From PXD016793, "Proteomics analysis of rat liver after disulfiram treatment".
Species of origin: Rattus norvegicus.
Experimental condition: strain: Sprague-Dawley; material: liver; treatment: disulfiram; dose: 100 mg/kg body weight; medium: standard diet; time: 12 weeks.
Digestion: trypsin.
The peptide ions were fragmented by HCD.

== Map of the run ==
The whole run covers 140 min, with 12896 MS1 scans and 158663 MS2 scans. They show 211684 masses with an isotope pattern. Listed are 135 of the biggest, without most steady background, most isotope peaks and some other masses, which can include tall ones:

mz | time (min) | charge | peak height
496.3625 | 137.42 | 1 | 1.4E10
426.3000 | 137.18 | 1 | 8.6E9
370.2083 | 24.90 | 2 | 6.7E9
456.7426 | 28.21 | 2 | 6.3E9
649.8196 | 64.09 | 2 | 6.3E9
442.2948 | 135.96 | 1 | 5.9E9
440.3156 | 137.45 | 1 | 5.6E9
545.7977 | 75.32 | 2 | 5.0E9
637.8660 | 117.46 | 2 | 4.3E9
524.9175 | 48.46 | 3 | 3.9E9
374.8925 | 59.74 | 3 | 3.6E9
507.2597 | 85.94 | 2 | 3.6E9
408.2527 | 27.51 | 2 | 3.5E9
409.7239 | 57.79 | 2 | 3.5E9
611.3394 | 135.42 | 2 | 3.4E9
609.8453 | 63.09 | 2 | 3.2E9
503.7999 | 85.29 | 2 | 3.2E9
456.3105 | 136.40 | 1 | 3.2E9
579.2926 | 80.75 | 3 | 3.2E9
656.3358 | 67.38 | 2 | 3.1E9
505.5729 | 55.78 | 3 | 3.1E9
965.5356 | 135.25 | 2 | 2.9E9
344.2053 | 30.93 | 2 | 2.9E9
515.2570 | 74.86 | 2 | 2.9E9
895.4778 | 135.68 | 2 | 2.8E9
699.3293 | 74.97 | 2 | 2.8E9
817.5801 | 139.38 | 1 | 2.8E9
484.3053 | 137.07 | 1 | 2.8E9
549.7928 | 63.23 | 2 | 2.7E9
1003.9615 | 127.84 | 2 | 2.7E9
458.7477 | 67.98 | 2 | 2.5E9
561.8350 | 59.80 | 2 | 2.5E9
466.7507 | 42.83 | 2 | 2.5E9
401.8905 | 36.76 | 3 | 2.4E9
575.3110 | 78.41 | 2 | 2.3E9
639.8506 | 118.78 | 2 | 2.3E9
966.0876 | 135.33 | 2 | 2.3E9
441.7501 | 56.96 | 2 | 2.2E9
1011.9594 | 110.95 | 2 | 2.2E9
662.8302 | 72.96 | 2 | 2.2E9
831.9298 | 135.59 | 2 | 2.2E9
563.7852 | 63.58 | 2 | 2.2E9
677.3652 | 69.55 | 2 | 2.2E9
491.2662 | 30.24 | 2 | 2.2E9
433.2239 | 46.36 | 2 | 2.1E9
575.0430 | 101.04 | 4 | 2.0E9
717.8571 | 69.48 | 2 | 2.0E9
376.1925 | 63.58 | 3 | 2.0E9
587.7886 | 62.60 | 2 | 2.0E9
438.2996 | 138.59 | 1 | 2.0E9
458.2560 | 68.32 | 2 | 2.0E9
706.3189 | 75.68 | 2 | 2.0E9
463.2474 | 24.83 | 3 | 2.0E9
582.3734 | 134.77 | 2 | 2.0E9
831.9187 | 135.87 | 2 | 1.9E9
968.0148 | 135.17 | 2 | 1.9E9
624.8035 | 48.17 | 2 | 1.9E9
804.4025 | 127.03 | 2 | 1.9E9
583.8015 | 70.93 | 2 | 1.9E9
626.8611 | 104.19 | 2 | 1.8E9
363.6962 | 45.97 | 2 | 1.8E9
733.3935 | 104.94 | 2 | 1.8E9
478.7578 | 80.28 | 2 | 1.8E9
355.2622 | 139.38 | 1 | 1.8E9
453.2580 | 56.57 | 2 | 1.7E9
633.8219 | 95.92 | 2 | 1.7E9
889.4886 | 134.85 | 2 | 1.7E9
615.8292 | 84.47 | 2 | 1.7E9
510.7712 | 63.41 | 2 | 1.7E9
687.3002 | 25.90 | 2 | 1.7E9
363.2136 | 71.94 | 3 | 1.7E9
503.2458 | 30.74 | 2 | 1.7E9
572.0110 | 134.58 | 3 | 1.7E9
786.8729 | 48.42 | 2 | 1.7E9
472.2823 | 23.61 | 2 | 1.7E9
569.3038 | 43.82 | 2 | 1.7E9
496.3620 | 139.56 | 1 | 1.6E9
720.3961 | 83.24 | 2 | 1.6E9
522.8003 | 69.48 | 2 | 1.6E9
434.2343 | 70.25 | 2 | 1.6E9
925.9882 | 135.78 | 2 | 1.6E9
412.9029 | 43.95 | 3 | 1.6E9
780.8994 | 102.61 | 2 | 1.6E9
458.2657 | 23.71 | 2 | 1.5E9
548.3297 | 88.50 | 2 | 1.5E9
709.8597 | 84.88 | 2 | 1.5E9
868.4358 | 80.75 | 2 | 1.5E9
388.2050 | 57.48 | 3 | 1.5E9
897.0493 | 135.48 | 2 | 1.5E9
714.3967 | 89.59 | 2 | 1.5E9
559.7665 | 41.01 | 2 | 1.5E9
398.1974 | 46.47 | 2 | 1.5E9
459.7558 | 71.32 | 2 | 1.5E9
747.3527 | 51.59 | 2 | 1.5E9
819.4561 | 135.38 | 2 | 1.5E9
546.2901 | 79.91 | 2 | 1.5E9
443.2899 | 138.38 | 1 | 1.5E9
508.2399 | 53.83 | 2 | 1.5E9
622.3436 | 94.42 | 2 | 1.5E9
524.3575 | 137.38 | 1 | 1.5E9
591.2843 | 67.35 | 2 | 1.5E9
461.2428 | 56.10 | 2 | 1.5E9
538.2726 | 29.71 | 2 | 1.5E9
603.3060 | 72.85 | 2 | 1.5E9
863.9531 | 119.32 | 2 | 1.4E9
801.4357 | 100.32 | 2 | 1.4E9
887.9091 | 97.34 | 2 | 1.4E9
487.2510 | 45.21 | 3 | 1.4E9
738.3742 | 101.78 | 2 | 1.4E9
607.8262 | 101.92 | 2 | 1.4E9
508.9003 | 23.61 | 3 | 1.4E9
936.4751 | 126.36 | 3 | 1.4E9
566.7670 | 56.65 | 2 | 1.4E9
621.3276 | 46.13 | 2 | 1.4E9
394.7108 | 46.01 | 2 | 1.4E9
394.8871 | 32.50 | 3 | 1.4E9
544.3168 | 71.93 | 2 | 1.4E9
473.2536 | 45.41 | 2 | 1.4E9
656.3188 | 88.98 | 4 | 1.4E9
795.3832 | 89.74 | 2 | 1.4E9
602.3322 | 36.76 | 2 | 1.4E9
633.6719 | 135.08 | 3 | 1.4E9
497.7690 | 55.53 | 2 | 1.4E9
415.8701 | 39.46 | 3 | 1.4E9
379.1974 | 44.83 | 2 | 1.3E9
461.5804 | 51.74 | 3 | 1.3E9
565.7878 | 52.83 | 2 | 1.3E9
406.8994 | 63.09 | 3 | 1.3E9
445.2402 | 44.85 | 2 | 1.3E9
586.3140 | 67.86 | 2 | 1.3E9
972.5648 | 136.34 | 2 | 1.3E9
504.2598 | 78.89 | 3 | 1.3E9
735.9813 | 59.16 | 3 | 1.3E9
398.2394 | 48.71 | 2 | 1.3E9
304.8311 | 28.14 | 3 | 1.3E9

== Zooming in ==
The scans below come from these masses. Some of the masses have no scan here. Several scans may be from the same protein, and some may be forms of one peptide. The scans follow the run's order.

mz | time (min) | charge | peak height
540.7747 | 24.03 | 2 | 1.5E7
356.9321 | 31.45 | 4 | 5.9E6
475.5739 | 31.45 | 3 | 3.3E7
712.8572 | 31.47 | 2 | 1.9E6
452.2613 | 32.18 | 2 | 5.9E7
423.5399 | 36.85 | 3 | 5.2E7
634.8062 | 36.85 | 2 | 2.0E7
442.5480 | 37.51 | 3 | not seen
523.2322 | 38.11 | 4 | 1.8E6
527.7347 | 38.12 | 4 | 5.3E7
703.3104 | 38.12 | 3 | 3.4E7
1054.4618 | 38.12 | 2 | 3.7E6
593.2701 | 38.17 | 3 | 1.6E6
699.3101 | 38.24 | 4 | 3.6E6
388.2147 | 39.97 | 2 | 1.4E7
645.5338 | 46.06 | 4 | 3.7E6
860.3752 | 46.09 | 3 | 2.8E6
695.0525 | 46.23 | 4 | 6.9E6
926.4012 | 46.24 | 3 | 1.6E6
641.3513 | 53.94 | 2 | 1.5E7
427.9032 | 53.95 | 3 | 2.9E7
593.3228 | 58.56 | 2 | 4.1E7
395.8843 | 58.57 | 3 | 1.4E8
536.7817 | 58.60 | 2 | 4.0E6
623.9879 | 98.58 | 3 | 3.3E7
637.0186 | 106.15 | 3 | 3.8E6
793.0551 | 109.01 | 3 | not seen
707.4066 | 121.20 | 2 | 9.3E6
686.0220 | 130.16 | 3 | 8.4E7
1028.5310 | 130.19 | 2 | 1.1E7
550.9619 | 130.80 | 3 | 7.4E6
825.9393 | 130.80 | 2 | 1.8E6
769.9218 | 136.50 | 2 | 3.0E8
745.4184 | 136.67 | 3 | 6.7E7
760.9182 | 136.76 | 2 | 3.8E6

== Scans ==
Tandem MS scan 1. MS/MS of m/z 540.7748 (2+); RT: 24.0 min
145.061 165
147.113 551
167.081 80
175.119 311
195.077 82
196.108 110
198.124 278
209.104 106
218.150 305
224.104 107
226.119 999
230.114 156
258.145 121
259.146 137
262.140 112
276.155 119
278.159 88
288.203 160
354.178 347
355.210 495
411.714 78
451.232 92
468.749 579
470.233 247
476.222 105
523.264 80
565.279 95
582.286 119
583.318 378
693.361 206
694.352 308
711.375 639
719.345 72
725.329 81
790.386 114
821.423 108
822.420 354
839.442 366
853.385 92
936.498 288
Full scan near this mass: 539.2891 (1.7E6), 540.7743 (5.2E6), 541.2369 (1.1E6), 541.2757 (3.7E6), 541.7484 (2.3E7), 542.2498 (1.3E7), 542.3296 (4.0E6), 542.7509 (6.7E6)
Likeliest peptide: GSPQQIDHAK
Confidence: 0.99
Fragment matches: 145.06 (b2), 147.11 (y1), 198.12 (PQ-CO internal), 209.10 (HA internal), 218.15 (y2), 224.10 (b3-H2O), 226.12 (PQ internal), 354.18 (PQQ internal), 355.21 (y3), 411.71 (y7-NH3++), 468.75 (y8++), 470.23 (y4), 582.29 (PQQID internal), 583.32 (y5), 693.36 (y6-H2O), 694.35 (y6-NH3), 711.38 (y6), 719.35 (PQQIDH internal), 821.42 (y7-H2O), 822.42 (y7-NH3), 839.44 (y7), 936.50 (y8)

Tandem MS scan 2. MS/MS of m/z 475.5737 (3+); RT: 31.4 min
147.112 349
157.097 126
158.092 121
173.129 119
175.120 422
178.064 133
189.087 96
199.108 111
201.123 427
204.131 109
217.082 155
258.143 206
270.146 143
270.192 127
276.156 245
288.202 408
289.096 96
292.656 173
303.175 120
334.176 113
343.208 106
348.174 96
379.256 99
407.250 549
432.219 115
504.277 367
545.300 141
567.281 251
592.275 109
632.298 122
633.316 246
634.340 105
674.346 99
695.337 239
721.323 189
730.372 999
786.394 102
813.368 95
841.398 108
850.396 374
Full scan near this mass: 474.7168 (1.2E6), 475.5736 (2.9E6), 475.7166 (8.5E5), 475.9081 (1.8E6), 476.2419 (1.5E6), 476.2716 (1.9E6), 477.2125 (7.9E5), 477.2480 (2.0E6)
Likeliest peptide: RLHC(+57.02)QPESELR
Confidence: 0.99
Fragment matches: 158.09 (y1-NH3), 175.12 (y1), 189.09 (ES-CO internal), 204.13 (b3++), 217.08 (ES internal), 270.19 (b2), 288.20 (y2), 289.10 (C(+57.02)Q internal), 348.17 (b5++), 379.26 (a3), 407.25 (b3), 504.28 (y4), 567.28 (b4), 633.32 (y5), 695.34 (b5), 730.37 (y6), 841.40 (y7-NH3)

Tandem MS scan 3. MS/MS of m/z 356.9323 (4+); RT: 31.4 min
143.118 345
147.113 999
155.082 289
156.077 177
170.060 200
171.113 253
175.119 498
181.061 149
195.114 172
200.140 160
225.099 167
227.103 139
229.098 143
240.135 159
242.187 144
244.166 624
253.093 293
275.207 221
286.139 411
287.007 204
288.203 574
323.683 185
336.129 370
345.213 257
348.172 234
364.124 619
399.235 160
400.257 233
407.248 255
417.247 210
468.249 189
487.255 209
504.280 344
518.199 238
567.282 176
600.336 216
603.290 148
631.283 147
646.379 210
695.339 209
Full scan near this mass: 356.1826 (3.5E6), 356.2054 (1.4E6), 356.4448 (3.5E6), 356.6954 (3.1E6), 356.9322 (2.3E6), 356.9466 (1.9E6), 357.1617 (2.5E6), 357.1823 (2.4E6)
The same neutral mass as scan 2, in a different charge state and at about the same time. The peaks in common include scan 2's b3, b4, b5, b5++, y1, y2 and y4.
Likeliest peptide: RLHC(+57.02)QPESELR
Confidence: 0.99
Fragment matches: 175.12 (y1), 288.20 (y2), 348.17 (b5++), 399.24 (y3-H2O), 407.25 (b3), 417.25 (y3), 487.26 (y4-NH3), 504.28 (y4), 567.28 (b4), 695.34 (b5)

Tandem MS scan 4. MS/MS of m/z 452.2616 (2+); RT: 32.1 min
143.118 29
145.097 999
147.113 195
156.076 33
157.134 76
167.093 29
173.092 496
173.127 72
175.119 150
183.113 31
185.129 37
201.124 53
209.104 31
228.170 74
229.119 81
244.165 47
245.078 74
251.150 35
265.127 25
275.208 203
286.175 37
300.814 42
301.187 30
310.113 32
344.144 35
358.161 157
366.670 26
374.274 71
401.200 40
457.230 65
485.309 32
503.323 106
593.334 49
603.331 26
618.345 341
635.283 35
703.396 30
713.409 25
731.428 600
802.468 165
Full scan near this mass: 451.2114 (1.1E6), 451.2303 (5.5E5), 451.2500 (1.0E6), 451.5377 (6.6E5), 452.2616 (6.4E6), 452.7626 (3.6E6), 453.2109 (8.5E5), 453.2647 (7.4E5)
Likeliest peptide: TALDEVKK
Confidence: 0.99
Fragment matches: 145.10 (a2), 147.11 (y1), 157.13 (AL-CO internal), 173.09 (b2), 185.13 (AL internal), 201.12 (LD-CO internal), 228.17 (VK internal), 229.12 (LD internal), 245.08 (DE internal), 275.21 (y2), 286.18 (b3), 344.14 (DEV internal), 358.16 (LDE internal), 374.27 (y3), 401.20 (b4), 457.23 (LDEV internal), 485.31 (y4-H2O), 503.32 (y4), 618.35 (y5), 731.43 (y6), 802.47 (y7)

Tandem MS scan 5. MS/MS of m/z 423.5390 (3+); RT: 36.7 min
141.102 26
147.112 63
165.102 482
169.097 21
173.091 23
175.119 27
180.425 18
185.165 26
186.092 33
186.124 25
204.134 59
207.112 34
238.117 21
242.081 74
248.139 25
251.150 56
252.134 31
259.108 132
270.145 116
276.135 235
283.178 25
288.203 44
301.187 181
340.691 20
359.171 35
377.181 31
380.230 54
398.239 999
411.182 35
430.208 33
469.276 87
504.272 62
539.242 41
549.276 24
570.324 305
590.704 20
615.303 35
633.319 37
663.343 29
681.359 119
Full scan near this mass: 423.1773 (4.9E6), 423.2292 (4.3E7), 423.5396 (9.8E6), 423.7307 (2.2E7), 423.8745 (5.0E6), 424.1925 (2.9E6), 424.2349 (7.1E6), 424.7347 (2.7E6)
Compared with scan 2, this peptide measures about 156.10 Da lighter. Shared peaks include that scan's y1, y2, y4 and y5. Moved by the same mass: that scan's b3 to 251.15 (b2 here), b4 to 411.18 (b3 here), b5 to 539.24 (b4 here).
Likeliest peptide: LHC(+57.02)QPESELR
Confidence: 0.90
Fragment matches: 175.12 (y1), 251.15 (b2), 288.20 (y2), 411.18 (b3), 504.27 (y4), 539.24 (b4), 615.30 (y5-H2O), 633.32 (y5)

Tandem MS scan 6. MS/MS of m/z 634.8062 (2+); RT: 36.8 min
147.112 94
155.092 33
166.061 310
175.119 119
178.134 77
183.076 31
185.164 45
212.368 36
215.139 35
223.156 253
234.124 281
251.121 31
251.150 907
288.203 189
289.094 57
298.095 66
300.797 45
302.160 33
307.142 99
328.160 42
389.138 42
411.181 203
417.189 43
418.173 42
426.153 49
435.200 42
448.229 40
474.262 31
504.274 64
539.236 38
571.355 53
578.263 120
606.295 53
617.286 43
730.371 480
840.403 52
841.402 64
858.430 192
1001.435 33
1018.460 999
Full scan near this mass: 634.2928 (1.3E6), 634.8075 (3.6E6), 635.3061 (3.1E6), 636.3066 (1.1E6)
The same neutral mass as scan 5, in a different charge state and at about the same time. Shared peaks include scan 5's b2, b3, b4, y1, y2 and y4.
Likeliest peptide: LHC(+57.02)QPESELR
Confidence: 0.99
Fragment matches: 175.12 (y1), 223.16 (a2), 251.15 (b2), 288.20 (y2), 289.09 (C(+57.02)Q internal), 298.10 (HC(+57.02) internal), 411.18 (b3), 418.17 (b7-NH3++), 426.15 (HC(+57.02)Q internal), 504.27 (y4), 539.24 (b4), 578.26 (y9++), 730.37 (y6), 841.40 (y7-NH3), 858.43 (y7), 1001.44 (y8-NH3), 1018.46 (y8)

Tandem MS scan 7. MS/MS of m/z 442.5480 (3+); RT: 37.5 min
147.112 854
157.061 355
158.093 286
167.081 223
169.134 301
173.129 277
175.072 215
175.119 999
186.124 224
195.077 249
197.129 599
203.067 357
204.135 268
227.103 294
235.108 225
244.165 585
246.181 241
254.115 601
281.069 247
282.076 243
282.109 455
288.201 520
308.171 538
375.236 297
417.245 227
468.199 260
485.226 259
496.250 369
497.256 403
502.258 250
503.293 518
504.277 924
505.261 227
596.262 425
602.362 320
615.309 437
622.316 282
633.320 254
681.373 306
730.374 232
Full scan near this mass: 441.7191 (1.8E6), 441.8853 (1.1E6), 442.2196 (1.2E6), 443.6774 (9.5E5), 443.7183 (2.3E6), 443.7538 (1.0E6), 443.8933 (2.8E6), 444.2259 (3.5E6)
Likeliest peptide: LH(+57.02)C(+57.02)QPESELR
Confidence: 0.40
Competing matches: (+57.02)-LHC(+57.02)QPESELR (prob. 0.35)
Same sequence; the site is what is uncertain.
Fragment matches, assuming the first: 158.09 (y1-NH3), 175.12 (y1), 288.20 (y2), 308.17 (b2), 417.25 (y3), 468.20 (b3), 504.28 (y4), 596.26 (b4), 615.31 (y5-H2O), 633.32 (y5), 730.37 (y6)

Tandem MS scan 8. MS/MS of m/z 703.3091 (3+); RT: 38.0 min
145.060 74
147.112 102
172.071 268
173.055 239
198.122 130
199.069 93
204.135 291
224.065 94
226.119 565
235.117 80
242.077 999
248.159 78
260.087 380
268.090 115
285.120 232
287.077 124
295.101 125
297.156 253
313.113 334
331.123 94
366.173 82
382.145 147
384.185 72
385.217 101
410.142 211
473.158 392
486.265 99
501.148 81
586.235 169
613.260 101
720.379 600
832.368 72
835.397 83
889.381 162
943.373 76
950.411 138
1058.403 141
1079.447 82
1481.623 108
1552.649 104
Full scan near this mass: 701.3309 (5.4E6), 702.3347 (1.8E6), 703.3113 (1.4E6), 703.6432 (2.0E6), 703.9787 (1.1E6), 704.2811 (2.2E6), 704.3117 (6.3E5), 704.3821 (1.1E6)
Likeliest peptide: GDSAPQASSDLEDDPHTHTK
Confidence: 0.99
Fragment matches: 145.06 (a2), 147.11 (y1), 173.06 (b2), 198.12 (PQ-CO internal), 226.12 (PQ internal), 235.12 (PH internal), 242.08 (b3-H2O), 248.16 (y2), 260.09 (b3), 297.16 (APQ internal), 313.11 (b4-H2O), 331.12 (b4), 384.19 (SAPQ internal), 385.22 (y3), 486.27 (y4), 720.38 (y6), 832.37 (y15-NH3++), 835.40 (y7), 950.41 (y8), 1481.62 (y13)

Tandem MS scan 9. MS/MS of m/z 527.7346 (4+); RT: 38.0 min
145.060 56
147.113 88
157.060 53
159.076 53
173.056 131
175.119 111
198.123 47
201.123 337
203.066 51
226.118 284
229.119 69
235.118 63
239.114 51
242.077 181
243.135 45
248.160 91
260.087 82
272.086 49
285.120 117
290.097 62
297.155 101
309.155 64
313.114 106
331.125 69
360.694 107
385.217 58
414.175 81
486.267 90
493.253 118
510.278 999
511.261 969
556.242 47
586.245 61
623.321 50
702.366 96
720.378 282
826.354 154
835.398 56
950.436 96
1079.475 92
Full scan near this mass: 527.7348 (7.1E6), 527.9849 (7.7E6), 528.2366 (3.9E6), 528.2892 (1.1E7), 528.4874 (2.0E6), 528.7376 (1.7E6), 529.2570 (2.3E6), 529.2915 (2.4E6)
Same neutral mass as scan 8, at another charge and at about the same time. Shared peaks include that scan's b3, b4, y1, y2, y3, y4, y6 and y7.
Likeliest peptide: GDSAPQASSDLEDDPHTHTK
Confidence: 0.99
Fragment matches: 145.06 (a2), 147.11 (y1), 173.06 (b2), 242.08 (b3-H2O), 248.16 (y2), 260.09 (b3), 272.09 (SSD-H2O internal), 290.10 (SSD internal), 297.16 (APQ internal), 313.11 (b4-H2O), 331.13 (b4), 360.69 (y6++), 385.22 (y3), 486.27 (y4), 556.24 (b6), 586.25 (PQASSD internal), 623.32 (y5), 702.37 (y6-H2O), 720.38 (y6), 835.40 (y7), 950.44 (y8), 1079.48 (y9)

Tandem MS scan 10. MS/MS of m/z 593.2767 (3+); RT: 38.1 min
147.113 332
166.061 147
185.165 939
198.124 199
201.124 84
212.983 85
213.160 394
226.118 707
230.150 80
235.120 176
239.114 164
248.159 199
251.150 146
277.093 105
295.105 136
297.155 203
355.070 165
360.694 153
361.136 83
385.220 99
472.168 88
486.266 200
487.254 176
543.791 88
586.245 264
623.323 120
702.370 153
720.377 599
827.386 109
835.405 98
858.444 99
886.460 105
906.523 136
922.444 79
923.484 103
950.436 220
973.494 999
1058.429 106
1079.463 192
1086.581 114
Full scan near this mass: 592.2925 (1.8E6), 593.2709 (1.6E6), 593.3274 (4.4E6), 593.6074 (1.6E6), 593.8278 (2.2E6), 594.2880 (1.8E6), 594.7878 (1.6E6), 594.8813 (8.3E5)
Relative to scan 8, this peptide measures about 330.10 Da lighter. Shared peaks include that scan's y1, y2, y3, y4, y6 and y7.
Likeliest peptide: PQASSDLEDDPHTHTK
Confidence: 0.90
Fragment matches: 147.11 (y1), 198.12 (a2), 226.12 (b2), 230.15 (y2-H2O), 235.12 (y4-NH3++), 239.11 (HT internal), 248.16 (y2), 297.16 (b3), 360.69 (y6++), 361.14 (ASSD internal), 385.22 (y3), 486.27 (y4), 586.25 (b6), 623.32 (y5), 702.37 (y6-H2O), 720.38 (y6), 835.41 (y7), 950.44 (y8), 1058.43 (b10), 1079.46 (y9)

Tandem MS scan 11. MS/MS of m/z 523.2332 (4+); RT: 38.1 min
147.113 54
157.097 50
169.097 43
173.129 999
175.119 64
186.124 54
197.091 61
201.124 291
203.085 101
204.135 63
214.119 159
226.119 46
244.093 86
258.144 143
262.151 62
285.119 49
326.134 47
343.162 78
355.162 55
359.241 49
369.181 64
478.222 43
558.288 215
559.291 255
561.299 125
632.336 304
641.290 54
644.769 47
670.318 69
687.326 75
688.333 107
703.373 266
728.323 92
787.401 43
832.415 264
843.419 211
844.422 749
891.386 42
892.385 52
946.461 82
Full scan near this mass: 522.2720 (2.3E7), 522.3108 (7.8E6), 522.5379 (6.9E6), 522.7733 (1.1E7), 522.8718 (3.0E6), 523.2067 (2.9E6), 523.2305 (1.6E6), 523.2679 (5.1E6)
Likeliest peptide: no confident match

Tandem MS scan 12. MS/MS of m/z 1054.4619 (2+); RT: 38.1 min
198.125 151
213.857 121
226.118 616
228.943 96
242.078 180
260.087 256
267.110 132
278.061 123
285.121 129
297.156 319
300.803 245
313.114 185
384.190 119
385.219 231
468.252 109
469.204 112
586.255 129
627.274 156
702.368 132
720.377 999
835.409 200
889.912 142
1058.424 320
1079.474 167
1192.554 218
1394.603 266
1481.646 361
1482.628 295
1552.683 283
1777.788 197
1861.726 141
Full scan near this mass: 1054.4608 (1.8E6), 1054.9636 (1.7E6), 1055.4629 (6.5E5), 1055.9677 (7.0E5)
Same neutral mass as scan 9, in a different charge state and at about the same time. Recurring here: scan 9's b3, y3, y6, y7 and y9.
Likeliest peptide: GDSAPQASSDLEDDPHTHTK
Confidence: 0.99
Fragment matches: 198.13 (PQ-CO internal), 226.12 (PQ internal), 242.08 (b3-H2O), 260.09 (b3), 297.16 (APQ internal), 313.11 (b4-H2O), 384.19 (SAPQ internal), 385.22 (y3), 468.25 (y4-H2O), 627.27 (b7), 702.37 (y6-H2O), 720.38 (y6), 835.41 (y7), 1079.47 (y9), 1192.55 (y10), 1394.60 (y12), 1481.65 (y13), 1552.68 (y14), 1777.79 (y16)

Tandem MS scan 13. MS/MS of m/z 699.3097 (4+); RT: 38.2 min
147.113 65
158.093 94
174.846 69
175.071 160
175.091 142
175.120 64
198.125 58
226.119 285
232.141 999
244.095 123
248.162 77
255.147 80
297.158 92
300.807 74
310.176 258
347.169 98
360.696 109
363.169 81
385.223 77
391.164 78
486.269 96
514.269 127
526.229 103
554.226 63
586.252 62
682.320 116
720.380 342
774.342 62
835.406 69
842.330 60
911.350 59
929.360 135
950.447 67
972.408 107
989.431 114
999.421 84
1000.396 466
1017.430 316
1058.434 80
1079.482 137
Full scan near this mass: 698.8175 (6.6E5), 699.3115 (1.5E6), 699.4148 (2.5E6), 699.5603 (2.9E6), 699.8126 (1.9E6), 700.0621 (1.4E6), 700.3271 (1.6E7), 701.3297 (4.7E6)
Against scan 9, the neutral mass is about 686.30 Da heavier. Recurring here: scan 9's y2, y3, y4, y6, y6++, y7, y8 and y9. Shifted by that mass: scan 9's b4 to 1017.43 (b10 here).
Likeliest peptide: QDASERGDSAPQASSDLEDDPHTHTK
Confidence: 0.90
Fragment matches: 147.11 (y1), 244.10 (b2), 248.16 (y2), 297.16 (APQ internal), 360.70 (y6++), 385.22 (y3), 486.27 (y4), 586.25 (PQASSD internal), 720.38 (y6), 835.41 (y7), 842.33 (b8-NH3), 929.36 (b9-NH3), 950.45 (y8), 989.43 (a10), 999.42 (b10-H2O), 1000.40 (b10-NH3), 1017.43 (b10), 1079.48 (y9)

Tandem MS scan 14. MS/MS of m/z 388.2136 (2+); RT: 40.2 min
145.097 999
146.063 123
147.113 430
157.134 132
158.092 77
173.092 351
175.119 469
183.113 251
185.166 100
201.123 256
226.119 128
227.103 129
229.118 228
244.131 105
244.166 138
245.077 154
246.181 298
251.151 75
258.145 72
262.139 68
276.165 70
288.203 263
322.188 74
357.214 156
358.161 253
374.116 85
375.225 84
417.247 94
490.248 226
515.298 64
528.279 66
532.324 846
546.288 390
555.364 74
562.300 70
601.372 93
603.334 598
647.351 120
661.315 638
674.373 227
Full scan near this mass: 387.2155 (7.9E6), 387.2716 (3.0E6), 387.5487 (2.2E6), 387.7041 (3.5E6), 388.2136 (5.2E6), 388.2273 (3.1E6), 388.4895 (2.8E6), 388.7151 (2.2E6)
Relative to scan 4, this peptide measures about 128.10 Da lighter. Recurring here: that scan's b2 and y1. Moved by the same mass: that scan's y3 to 246.18 (y2 here), y4 to 375.23 (y3 here), y5 to 490.25 (y4 here), y6 to 603.33 (y5 here), y7 to 674.37 (y6 here).
Likeliest peptide: TALDEVK
Confidence: 0.99
Fragment matches: 145.10 (a2), 147.11 (y1), 173.09 (b2), 246.18 (y2), 357.21 (y3-H2O), 358.16 (LDE internal), 375.23 (y3), 490.25 (y4), 603.33 (y5), 674.37 (y6)

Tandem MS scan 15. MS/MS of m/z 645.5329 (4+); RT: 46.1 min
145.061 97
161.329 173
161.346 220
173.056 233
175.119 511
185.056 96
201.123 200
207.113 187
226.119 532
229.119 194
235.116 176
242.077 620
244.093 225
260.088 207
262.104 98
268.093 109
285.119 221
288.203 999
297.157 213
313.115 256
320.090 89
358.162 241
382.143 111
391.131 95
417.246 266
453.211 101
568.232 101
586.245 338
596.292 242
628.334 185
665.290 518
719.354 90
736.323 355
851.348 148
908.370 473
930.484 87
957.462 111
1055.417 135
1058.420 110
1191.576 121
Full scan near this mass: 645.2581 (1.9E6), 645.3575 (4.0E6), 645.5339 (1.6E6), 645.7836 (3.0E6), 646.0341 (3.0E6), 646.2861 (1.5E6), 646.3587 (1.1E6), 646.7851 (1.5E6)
Relative to scan 9, the neutral mass is about 471.19 Da heavier. The peaks in common include that scan's b2 and b3. Moved by the same mass, divided by the ion's charge: scan 9's y2 to 719.35 (y6 here), y4 to 957.46 (y8 here), y6 to 1191.58 (y10 here), y6++ to 596.29 (y10++ here).
Likeliest peptide: GDSAPQASSDLEDDPHTHTKEVEN
Confidence: 0.90
Fragment matches: 145.06 (a2), 173.06 (b2), 242.08 (b3-H2O), 244.09 (y2-H2O), 260.09 (b3), 262.10 (y2), 297.16 (APQ internal), 313.12 (b4-H2O), 358.16 (DLE internal), 586.25 (PQASSD internal), 596.29 (y10++), 719.35 (y6), 957.46 (y8), 1191.58 (y10)

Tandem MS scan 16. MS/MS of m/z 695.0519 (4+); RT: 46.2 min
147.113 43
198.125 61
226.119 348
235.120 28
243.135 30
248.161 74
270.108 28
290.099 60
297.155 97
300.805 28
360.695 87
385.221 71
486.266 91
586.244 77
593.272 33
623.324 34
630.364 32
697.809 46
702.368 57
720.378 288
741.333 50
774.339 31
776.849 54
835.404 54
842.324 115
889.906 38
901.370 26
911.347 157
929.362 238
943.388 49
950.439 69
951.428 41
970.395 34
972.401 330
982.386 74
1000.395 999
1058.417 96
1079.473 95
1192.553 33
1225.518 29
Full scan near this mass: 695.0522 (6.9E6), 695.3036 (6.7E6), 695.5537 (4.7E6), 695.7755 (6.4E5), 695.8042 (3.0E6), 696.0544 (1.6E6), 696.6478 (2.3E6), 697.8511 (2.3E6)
Compared with scan 13, the neutral mass is about 17.03 Da lighter. Shared peaks include scan 13's y2, y3, y4, y6, y6++, y7, y8 and y9. Shifted by that mass: scan 13's b10 to 1000.40.
Likeliest peptide: (-17.03)-QDASERGDSAPQASSDLEDDPHTHTK
Confidence: 0.99
Fragment matches: 147.11 (y1), 198.13 (PQ-CO internal), 226.12 (PQ internal), 235.12 (y4-NH3++), 243.14 (LE internal), 248.16 (y2), 270.11 (a3), 290.10 (SSD internal), 297.16 (APQ internal), 360.70 (y6++), 385.22 (y3), 486.27 (y4), 586.24 (PQASSD internal), 593.27 (y16+++), 623.32 (y5), 697.81 (y12++), 702.37 (y6-H2O), 720.38 (y6), 741.33 (y13++), 776.85 (y14++), 835.40 (y7), 842.32 (b8), 901.37 (a9), 911.35 (b9-H2O), 929.36 (b9), 950.44 (y8), 972.40 (a10), 982.39 (b10-H2O), 1000.40 (b10), 1079.47 (y9), 1192.55 (y10), 1225.52 (b12)

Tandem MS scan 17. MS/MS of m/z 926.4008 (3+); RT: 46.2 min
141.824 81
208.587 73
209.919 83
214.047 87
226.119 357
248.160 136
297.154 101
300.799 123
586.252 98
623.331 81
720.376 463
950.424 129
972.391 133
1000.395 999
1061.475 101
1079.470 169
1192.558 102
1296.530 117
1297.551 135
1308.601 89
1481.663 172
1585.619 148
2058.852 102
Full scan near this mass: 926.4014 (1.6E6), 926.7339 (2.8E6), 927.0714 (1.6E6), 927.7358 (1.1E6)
The same neutral mass as scan 16, in a different charge state and at about the same time. The peaks in common include that scan's b10, y2, y5, y6, y8, y9 and y10.
Likeliest peptide: (-17.03)-QDASERGDSAPQASSDLEDDPHTHTK
Confidence: 0.90
Fragment matches: 226.12 (PQ internal), 248.16 (y2), 297.15 (APQ internal), 623.33 (y5), 720.38 (y6), 950.42 (y8), 1000.40 (b10), 1061.48 (y9-H2O), 1079.47 (y9), 1192.56 (y10), 1296.53 (b13), 1481.66 (y13), 1585.62 (b16)

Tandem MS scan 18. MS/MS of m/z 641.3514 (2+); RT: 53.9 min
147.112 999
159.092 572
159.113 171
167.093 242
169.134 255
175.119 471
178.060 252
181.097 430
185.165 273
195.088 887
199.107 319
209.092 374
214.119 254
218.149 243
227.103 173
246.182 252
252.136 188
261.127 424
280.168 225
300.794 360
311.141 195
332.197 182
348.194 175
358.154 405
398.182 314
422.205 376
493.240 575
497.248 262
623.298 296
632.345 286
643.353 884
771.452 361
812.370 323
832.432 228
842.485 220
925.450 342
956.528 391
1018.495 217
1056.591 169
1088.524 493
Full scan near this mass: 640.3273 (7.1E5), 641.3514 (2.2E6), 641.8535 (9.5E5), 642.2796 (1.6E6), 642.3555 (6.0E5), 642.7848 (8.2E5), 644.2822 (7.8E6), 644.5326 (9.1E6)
Likeliest peptide: EPVNAKPNWVK
Confidence: 0.99
Fragment matches: 147.11 (y1), 159.09 (imm(W)), 199.11 (a2), 209.09 (b2-H2O), 214.12 (VN internal), 227.10 (b2), 246.18 (y2), 398.18 (PNW internal), 422.21 (b4-H2O), 493.24 (b5-H2O), 497.25 (PNWV internal), 632.35 (p-H2O++), 643.35 (y5), 771.45 (y6), 832.43 (b8-H2O), 842.49 (y7), 956.53 (y8)

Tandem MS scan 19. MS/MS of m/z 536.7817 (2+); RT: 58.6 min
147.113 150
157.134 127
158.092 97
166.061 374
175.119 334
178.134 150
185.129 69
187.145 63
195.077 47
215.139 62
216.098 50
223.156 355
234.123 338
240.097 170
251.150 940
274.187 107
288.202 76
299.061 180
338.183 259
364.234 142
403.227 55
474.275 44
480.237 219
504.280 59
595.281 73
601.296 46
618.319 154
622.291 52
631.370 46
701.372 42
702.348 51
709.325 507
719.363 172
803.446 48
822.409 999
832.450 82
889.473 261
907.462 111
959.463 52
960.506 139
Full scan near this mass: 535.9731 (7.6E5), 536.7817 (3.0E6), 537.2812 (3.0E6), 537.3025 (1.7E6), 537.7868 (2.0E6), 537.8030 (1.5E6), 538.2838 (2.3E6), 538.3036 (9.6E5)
Likeliest peptide: LHLNQEYR
Confidence: 0.99
Fragment matches: 158.09 (y1-NH3), 175.12 (y1), 223.16 (a2), 251.15 (b2), 338.18 (y2), 364.23 (b3), 480.24 (y7++), 595.28 (y4), 709.33 (y5), 822.41 (y6), 959.46 (y7)

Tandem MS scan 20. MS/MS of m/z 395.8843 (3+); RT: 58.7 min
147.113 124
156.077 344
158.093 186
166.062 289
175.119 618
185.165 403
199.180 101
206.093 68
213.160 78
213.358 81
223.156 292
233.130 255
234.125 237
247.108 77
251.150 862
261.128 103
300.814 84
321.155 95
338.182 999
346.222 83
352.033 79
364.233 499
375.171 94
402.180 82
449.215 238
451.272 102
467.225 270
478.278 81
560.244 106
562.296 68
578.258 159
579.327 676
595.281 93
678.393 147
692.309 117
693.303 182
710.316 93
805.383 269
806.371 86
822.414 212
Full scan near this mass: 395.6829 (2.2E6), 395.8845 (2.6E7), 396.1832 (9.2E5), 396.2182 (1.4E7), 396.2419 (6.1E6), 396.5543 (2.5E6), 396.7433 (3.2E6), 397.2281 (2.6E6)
Relative to scan 19, this peptide measures about 113.08 Da heavier. Recurring here: that scan's y1, y2, y4 and y6. Shifted by that mass: scan 19's b2 to 364.23 (b3 here).
Likeliest peptide: LLHLNQEYR
Confidence: 0.90
Competing matches: LHLLNQEYR (prob. 0.10)
Two adjacent residues could be the other way round.
Fragment matches, assuming the first: 158.09 (y1-NH3), 175.12 (y1), 199.18 (a2), 223.16 (LH-CO internal), 251.15 (LH internal), 321.16 (y2-NH3), 338.18 (y2), 346.22 (b3-H2O), 364.23 (b3), 449.22 (y3-H2O), 467.23 (y3), 478.28 (LHLN internal), 578.26 (y4-NH3), 595.28 (y4), 692.31 (y5-NH3), 805.38 (y6-NH3), 822.41 (y6)

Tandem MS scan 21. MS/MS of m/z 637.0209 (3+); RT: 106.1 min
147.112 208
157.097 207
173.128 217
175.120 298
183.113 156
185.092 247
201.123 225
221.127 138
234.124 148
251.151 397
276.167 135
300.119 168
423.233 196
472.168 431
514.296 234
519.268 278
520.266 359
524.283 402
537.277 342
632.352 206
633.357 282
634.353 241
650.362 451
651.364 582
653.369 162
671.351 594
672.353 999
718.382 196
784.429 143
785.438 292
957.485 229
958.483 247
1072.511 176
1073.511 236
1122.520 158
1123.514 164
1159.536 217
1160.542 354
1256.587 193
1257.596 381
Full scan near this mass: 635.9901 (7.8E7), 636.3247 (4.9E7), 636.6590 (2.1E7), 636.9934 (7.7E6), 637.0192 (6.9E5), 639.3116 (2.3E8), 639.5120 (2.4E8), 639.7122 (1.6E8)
Likeliest peptide: VTEELAAATAQVSHLQLK
Confidence: 0.30
Competing matches: KAFKVWSDVTPLNFTR (prob. 0.25)
More than one sequence is compatible with the scan.
Fragment matches, assuming the first: 147.11 (y1), 173.13 (a2), 183.11 (b2-H2O), 201.12 (b2), 957.49 (b10), 958.48 (b10 iso1)
Likely interfering peptide: IHGQTIPSDGDIFTFTR, 3+, precursor 635.66. Ions: 175.12 (y1), 251.15 (b2), 276.17 (y2), 423.23 (y3), 524.28 (y4), 537.28 (b5), 650.36 (b6), 671.35 (y5)

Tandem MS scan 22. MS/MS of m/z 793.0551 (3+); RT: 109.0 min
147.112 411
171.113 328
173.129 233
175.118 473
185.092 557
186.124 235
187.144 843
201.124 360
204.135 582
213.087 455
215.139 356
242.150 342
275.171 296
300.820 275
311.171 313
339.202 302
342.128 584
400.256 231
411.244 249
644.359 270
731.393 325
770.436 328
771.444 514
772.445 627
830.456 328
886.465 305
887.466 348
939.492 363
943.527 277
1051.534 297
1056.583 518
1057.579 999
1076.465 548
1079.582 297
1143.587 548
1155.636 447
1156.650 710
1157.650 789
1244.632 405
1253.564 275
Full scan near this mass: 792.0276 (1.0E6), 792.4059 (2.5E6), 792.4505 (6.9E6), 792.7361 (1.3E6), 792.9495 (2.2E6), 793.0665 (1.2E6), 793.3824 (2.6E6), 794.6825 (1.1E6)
Likeliest peptide: KLAFAYLEDLHSEFDEQHGK
Confidence: 0.60
Fragment matches: 147.11 (y1), 186.12 (y2-H2O), 204.14 (y2), 1051.53 (b9), 1076.47 (y9)
Likely interfering peptide: DPETGFYM(+15.99)LQLAGK, 2+, precursor 793.39. Ions: 213.09 (b2), 275.17 (y3), 342.13 (b3), 939.49 (y8), 1143.59 (y10), 1244.63 (y11)

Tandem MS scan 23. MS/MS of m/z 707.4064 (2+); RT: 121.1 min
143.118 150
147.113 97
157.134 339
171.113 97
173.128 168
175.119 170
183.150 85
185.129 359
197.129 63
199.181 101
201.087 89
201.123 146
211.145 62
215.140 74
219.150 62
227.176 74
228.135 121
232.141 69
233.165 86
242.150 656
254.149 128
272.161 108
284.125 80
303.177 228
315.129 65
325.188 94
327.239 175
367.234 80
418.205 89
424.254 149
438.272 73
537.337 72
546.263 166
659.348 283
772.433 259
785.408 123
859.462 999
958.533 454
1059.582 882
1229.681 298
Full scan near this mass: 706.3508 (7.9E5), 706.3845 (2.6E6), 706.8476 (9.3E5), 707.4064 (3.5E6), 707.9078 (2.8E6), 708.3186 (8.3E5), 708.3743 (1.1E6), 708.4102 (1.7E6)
Likeliest peptide: ALGLTVSLIQDAGR
Confidence: 0.99
Fragment matches: 143.12 (LG-CO internal), 157.13 (a2), 171.11 (LG internal), 173.13 (TV-CO internal), 175.12 (y1), 185.13 (b2), 197.13 (LT-H2O internal), 199.18 (LI-CO internal), 201.12 (TV internal), 215.14 (LT internal), 227.18 (LI internal), 232.14 (y2), 242.15 (b3), 254.15 (GLT-H2O internal), 272.16 (GLT internal), 303.18 (y3), 315.13 (QDA internal), 418.21 (y4), 438.27 (b5-H2O), 537.34 (b6-H2O), 546.26 (y5), 659.35 (y6), 772.43 (y7), 859.46 (y8), 958.53 (y9), 1059.58 (y10), 1229.68 (y12)

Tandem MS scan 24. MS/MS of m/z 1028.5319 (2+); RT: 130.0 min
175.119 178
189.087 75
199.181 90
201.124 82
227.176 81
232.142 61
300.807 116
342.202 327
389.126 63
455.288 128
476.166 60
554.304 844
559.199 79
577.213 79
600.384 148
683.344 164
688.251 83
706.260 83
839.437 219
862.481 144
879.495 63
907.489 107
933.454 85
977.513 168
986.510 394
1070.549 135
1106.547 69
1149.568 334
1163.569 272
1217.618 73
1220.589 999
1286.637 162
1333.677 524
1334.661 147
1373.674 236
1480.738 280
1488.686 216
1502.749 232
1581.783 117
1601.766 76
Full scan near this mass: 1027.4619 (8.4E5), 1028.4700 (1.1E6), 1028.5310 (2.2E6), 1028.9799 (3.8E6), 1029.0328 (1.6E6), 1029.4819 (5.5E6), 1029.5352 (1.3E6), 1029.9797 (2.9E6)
Likeliest peptide: LIDLLDSHYFGVEPPQGR
Confidence: 0.99
Fragment matches: 175.12 (y1), 199.18 (a2), 227.18 (b2), 232.14 (y2), 342.20 (b3), 455.29 (b4), 554.30 (y5), 683.34 (y6), 839.44 (y8), 879.50 (a8), 907.49 (b8), 986.51 (y9), 1070.55 (b9), 1149.57 (y10), 1217.62 (b10), 1286.64 (y11), 1373.67 (y12), 1488.69 (y13), 1502.75 (b13), 1581.78 (b14-H2O), 1601.77 (y14)

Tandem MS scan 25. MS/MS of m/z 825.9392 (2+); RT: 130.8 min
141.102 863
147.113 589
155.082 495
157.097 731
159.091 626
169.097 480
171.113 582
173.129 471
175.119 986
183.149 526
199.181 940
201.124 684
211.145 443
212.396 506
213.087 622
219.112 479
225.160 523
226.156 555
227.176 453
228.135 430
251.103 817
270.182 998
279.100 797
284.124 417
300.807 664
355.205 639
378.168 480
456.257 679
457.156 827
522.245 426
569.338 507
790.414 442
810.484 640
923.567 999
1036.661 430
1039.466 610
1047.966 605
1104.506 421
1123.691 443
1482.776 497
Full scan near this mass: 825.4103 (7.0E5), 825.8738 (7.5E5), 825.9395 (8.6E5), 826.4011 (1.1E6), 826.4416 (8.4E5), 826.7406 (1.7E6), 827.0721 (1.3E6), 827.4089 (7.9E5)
Likeliest peptide: APDEDSLIQLLTHAK
Confidence: 0.99
Fragment matches: 141.10 (a2), 147.11 (y1), 169.10 (b2), 201.12 (y2-NH3), 284.12 (b3), 355.21 (y3), 456.26 (y4), 457.16 (PDED internal), 569.34 (y5), 790.41 (y14++), 810.48 (y7), 923.57 (y8), 1036.66 (y9), 1123.69 (y10), 1482.78 (y13)

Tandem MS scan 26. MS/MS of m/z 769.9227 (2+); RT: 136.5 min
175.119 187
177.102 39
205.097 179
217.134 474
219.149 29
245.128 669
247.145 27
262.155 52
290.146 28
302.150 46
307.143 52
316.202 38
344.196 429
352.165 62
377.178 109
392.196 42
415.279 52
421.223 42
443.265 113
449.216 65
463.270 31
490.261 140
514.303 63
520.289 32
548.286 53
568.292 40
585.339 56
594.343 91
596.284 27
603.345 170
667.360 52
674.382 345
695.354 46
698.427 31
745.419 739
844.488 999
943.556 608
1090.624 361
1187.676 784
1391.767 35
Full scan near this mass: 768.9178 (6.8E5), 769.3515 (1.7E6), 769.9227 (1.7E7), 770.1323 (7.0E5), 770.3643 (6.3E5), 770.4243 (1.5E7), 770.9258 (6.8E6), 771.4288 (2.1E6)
Likeliest peptide: FGFPFVVAALLSDR
Confidence: 0.99
Fragment matches: 175.12 (y1), 177.10 (a2), 205.10 (b2), 217.13 (FP-CO internal), 219.15 (FV-CO internal), 245.13 (FP internal), 247.15 (FV internal), 290.15 (y2), 302.15 (GFP internal), 344.20 (PFV internal), 352.17 (b3), 377.18 (y3), 392.20 (FPF internal), 421.22 (a4), 443.27 (PFVV internal), 449.22 (b4), 490.26 (y4), 514.30 (PFVVA internal), 568.29 (a5), 585.34 (y5-H2O), 594.34 (y11++), 596.28 (b5), 603.35 (y5), 667.36 (a6), 674.38 (y6), 695.35 (b6), 745.42 (y7), 844.49 (y8), 943.56 (y9), 1090.62 (y10), 1187.68 (y11), 1391.77 (y13)

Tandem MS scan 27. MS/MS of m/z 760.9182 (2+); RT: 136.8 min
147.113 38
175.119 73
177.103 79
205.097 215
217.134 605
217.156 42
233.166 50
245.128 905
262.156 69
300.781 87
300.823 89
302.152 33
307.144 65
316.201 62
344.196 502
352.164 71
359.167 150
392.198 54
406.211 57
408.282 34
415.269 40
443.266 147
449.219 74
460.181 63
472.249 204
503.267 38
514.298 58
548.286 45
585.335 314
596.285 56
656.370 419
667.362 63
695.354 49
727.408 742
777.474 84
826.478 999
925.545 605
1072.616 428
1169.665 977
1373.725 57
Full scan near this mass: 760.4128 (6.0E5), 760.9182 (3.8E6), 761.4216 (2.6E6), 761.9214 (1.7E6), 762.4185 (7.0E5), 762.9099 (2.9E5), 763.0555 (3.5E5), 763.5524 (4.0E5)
Compared with scan 26, the neutral mass is about 18.01 Da lighter. The peaks in common include scan 26's b2, b3, b4, b5, b6 and y1. Moved by the same mass: scan 26's y3 to 359.17, y4 to 472.25, y5 to 585.34, y6 to 656.37, y7 to 727.41.
Likeliest peptide: FGFPFVVAALLSD(-18.01)R
Confidence: 0.60
Competing matches: FGFPFVVAALLS(-18.01)DR (prob. 0.25)
Same sequence; the site is what is uncertain.
Fragment matches, assuming the first: 175.12 (y1), 177.10 (a2), 205.10 (b2), 217.13 (FP-CO internal), 245.13 (FP internal), 302.15 (GFP internal), 344.20 (PFV internal), 352.16 (b3), 359.17 (y3), 392.20 (FPF internal), 443.27 (PFVV internal), 449.22 (b4), 472.25 (y4), 514.30 (PFVVA internal), 585.34 (y5), 596.29 (b5), 656.37 (y6), 667.36 (a6), 695.35 (b6), 727.41 (y7), 826.48 (y8), 925.55 (y9), 1072.62 (y10), 1169.67 (y11)

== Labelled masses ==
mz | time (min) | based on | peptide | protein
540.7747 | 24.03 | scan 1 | GSPQQIDHAK | Khsrp
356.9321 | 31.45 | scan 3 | RLHC(+57.02)QPESELR | Urad
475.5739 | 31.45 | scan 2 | RLHC(+57.02)QPESELR | Urad
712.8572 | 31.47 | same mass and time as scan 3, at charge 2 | RLHC(+57.02)QPESELR | Urad
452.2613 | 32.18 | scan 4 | TALDEVKK | Urad
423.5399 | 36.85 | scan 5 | LHC(+57.02)QPESELR | Urad
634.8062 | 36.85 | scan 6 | LHC(+57.02)QPESELR | Urad
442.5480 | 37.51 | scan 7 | LH(+57.02)C(+57.02)QPESELR (only a guess) | Urad, if the peptide is right
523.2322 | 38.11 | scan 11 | not assigned | -
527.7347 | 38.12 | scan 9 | GDSAPQASSDLEDDPHTHTK | Urad
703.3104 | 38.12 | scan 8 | GDSAPQASSDLEDDPHTHTK | Urad
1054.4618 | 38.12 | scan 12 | GDSAPQASSDLEDDPHTHTK | Urad
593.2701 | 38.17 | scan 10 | PQASSDLEDDPHTHTK | Urad
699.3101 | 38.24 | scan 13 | QDASERGDSAPQASSDLEDDPHTHTK | Urad
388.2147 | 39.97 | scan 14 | TALDEVK | Urad
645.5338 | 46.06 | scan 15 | GDSAPQASSDLEDDPHTHTKEVEN | Urad
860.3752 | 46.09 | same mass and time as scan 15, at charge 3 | GDSAPQASSDLEDDPHTHTKEVEN | Urad
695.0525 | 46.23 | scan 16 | (-17.03)-QDASERGDSAPQASSDLEDDPHTHTK | Urad
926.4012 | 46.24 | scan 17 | (-17.03)-QDASERGDSAPQASSDLEDDPHTHTK | Urad
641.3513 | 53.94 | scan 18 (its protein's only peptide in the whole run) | EPVNAKPNWVK | Ndufc1 (rests on one peptide)
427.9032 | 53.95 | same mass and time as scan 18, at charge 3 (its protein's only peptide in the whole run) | EPVNAKPNWVK | Ndufc1 (rests on one peptide)
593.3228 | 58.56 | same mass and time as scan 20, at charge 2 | LLHLNQEYR | Urad
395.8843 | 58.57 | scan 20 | LLHLNQEYR | Urad
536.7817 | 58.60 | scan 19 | LHLNQEYR | Urad
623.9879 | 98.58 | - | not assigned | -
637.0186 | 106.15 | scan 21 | VTEELAAATAQVSHLQLK (only a guess) | Fkbp15, if the peptide is right
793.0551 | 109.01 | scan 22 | KLAFAYLEDLHSEFDEQHGK (uncertain) | Sec22b, if the peptide is right
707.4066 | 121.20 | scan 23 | ALGLTVSLIQDAGR | Ptrh2
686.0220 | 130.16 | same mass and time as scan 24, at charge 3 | LIDLLDSHYFGVEPPQGR | Urad
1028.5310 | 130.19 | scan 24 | LIDLLDSHYFGVEPPQGR | Urad
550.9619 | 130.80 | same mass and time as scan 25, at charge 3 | APDEDSLIQLLTHAK | Ptrh2
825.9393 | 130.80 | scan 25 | APDEDSLIQLLTHAK | Ptrh2
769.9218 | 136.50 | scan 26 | FGFPFVVAALLSDR | Urad
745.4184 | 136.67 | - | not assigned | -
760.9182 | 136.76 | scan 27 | FGFPFVVAALLSD(-18.01)R (site uncertain) | Urad

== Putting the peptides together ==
- Scans 2, 3, 4, 5, 6, 8, 9, 10, 12, 13, 14, 15, 16, 17, 19, 20, 24, 26 and 27: 12 peptides of 2-oxo-4-hydroxy-4-carboxy-5-ureidoimidazoline decarboxylase (Urad, M0RCU5). These scans cover residues 104-112, 115-128, 138-156, 162-179 and 185-214 of its 214 residues. Scan 7 may belong here too.
- Scans 23 and 25: 2 peptides of Peptidyl-tRNA hydrolase 2, mitochondrial (Ptrh2, F6S1A7). These scans cover residues 122-150 of its 181 residues.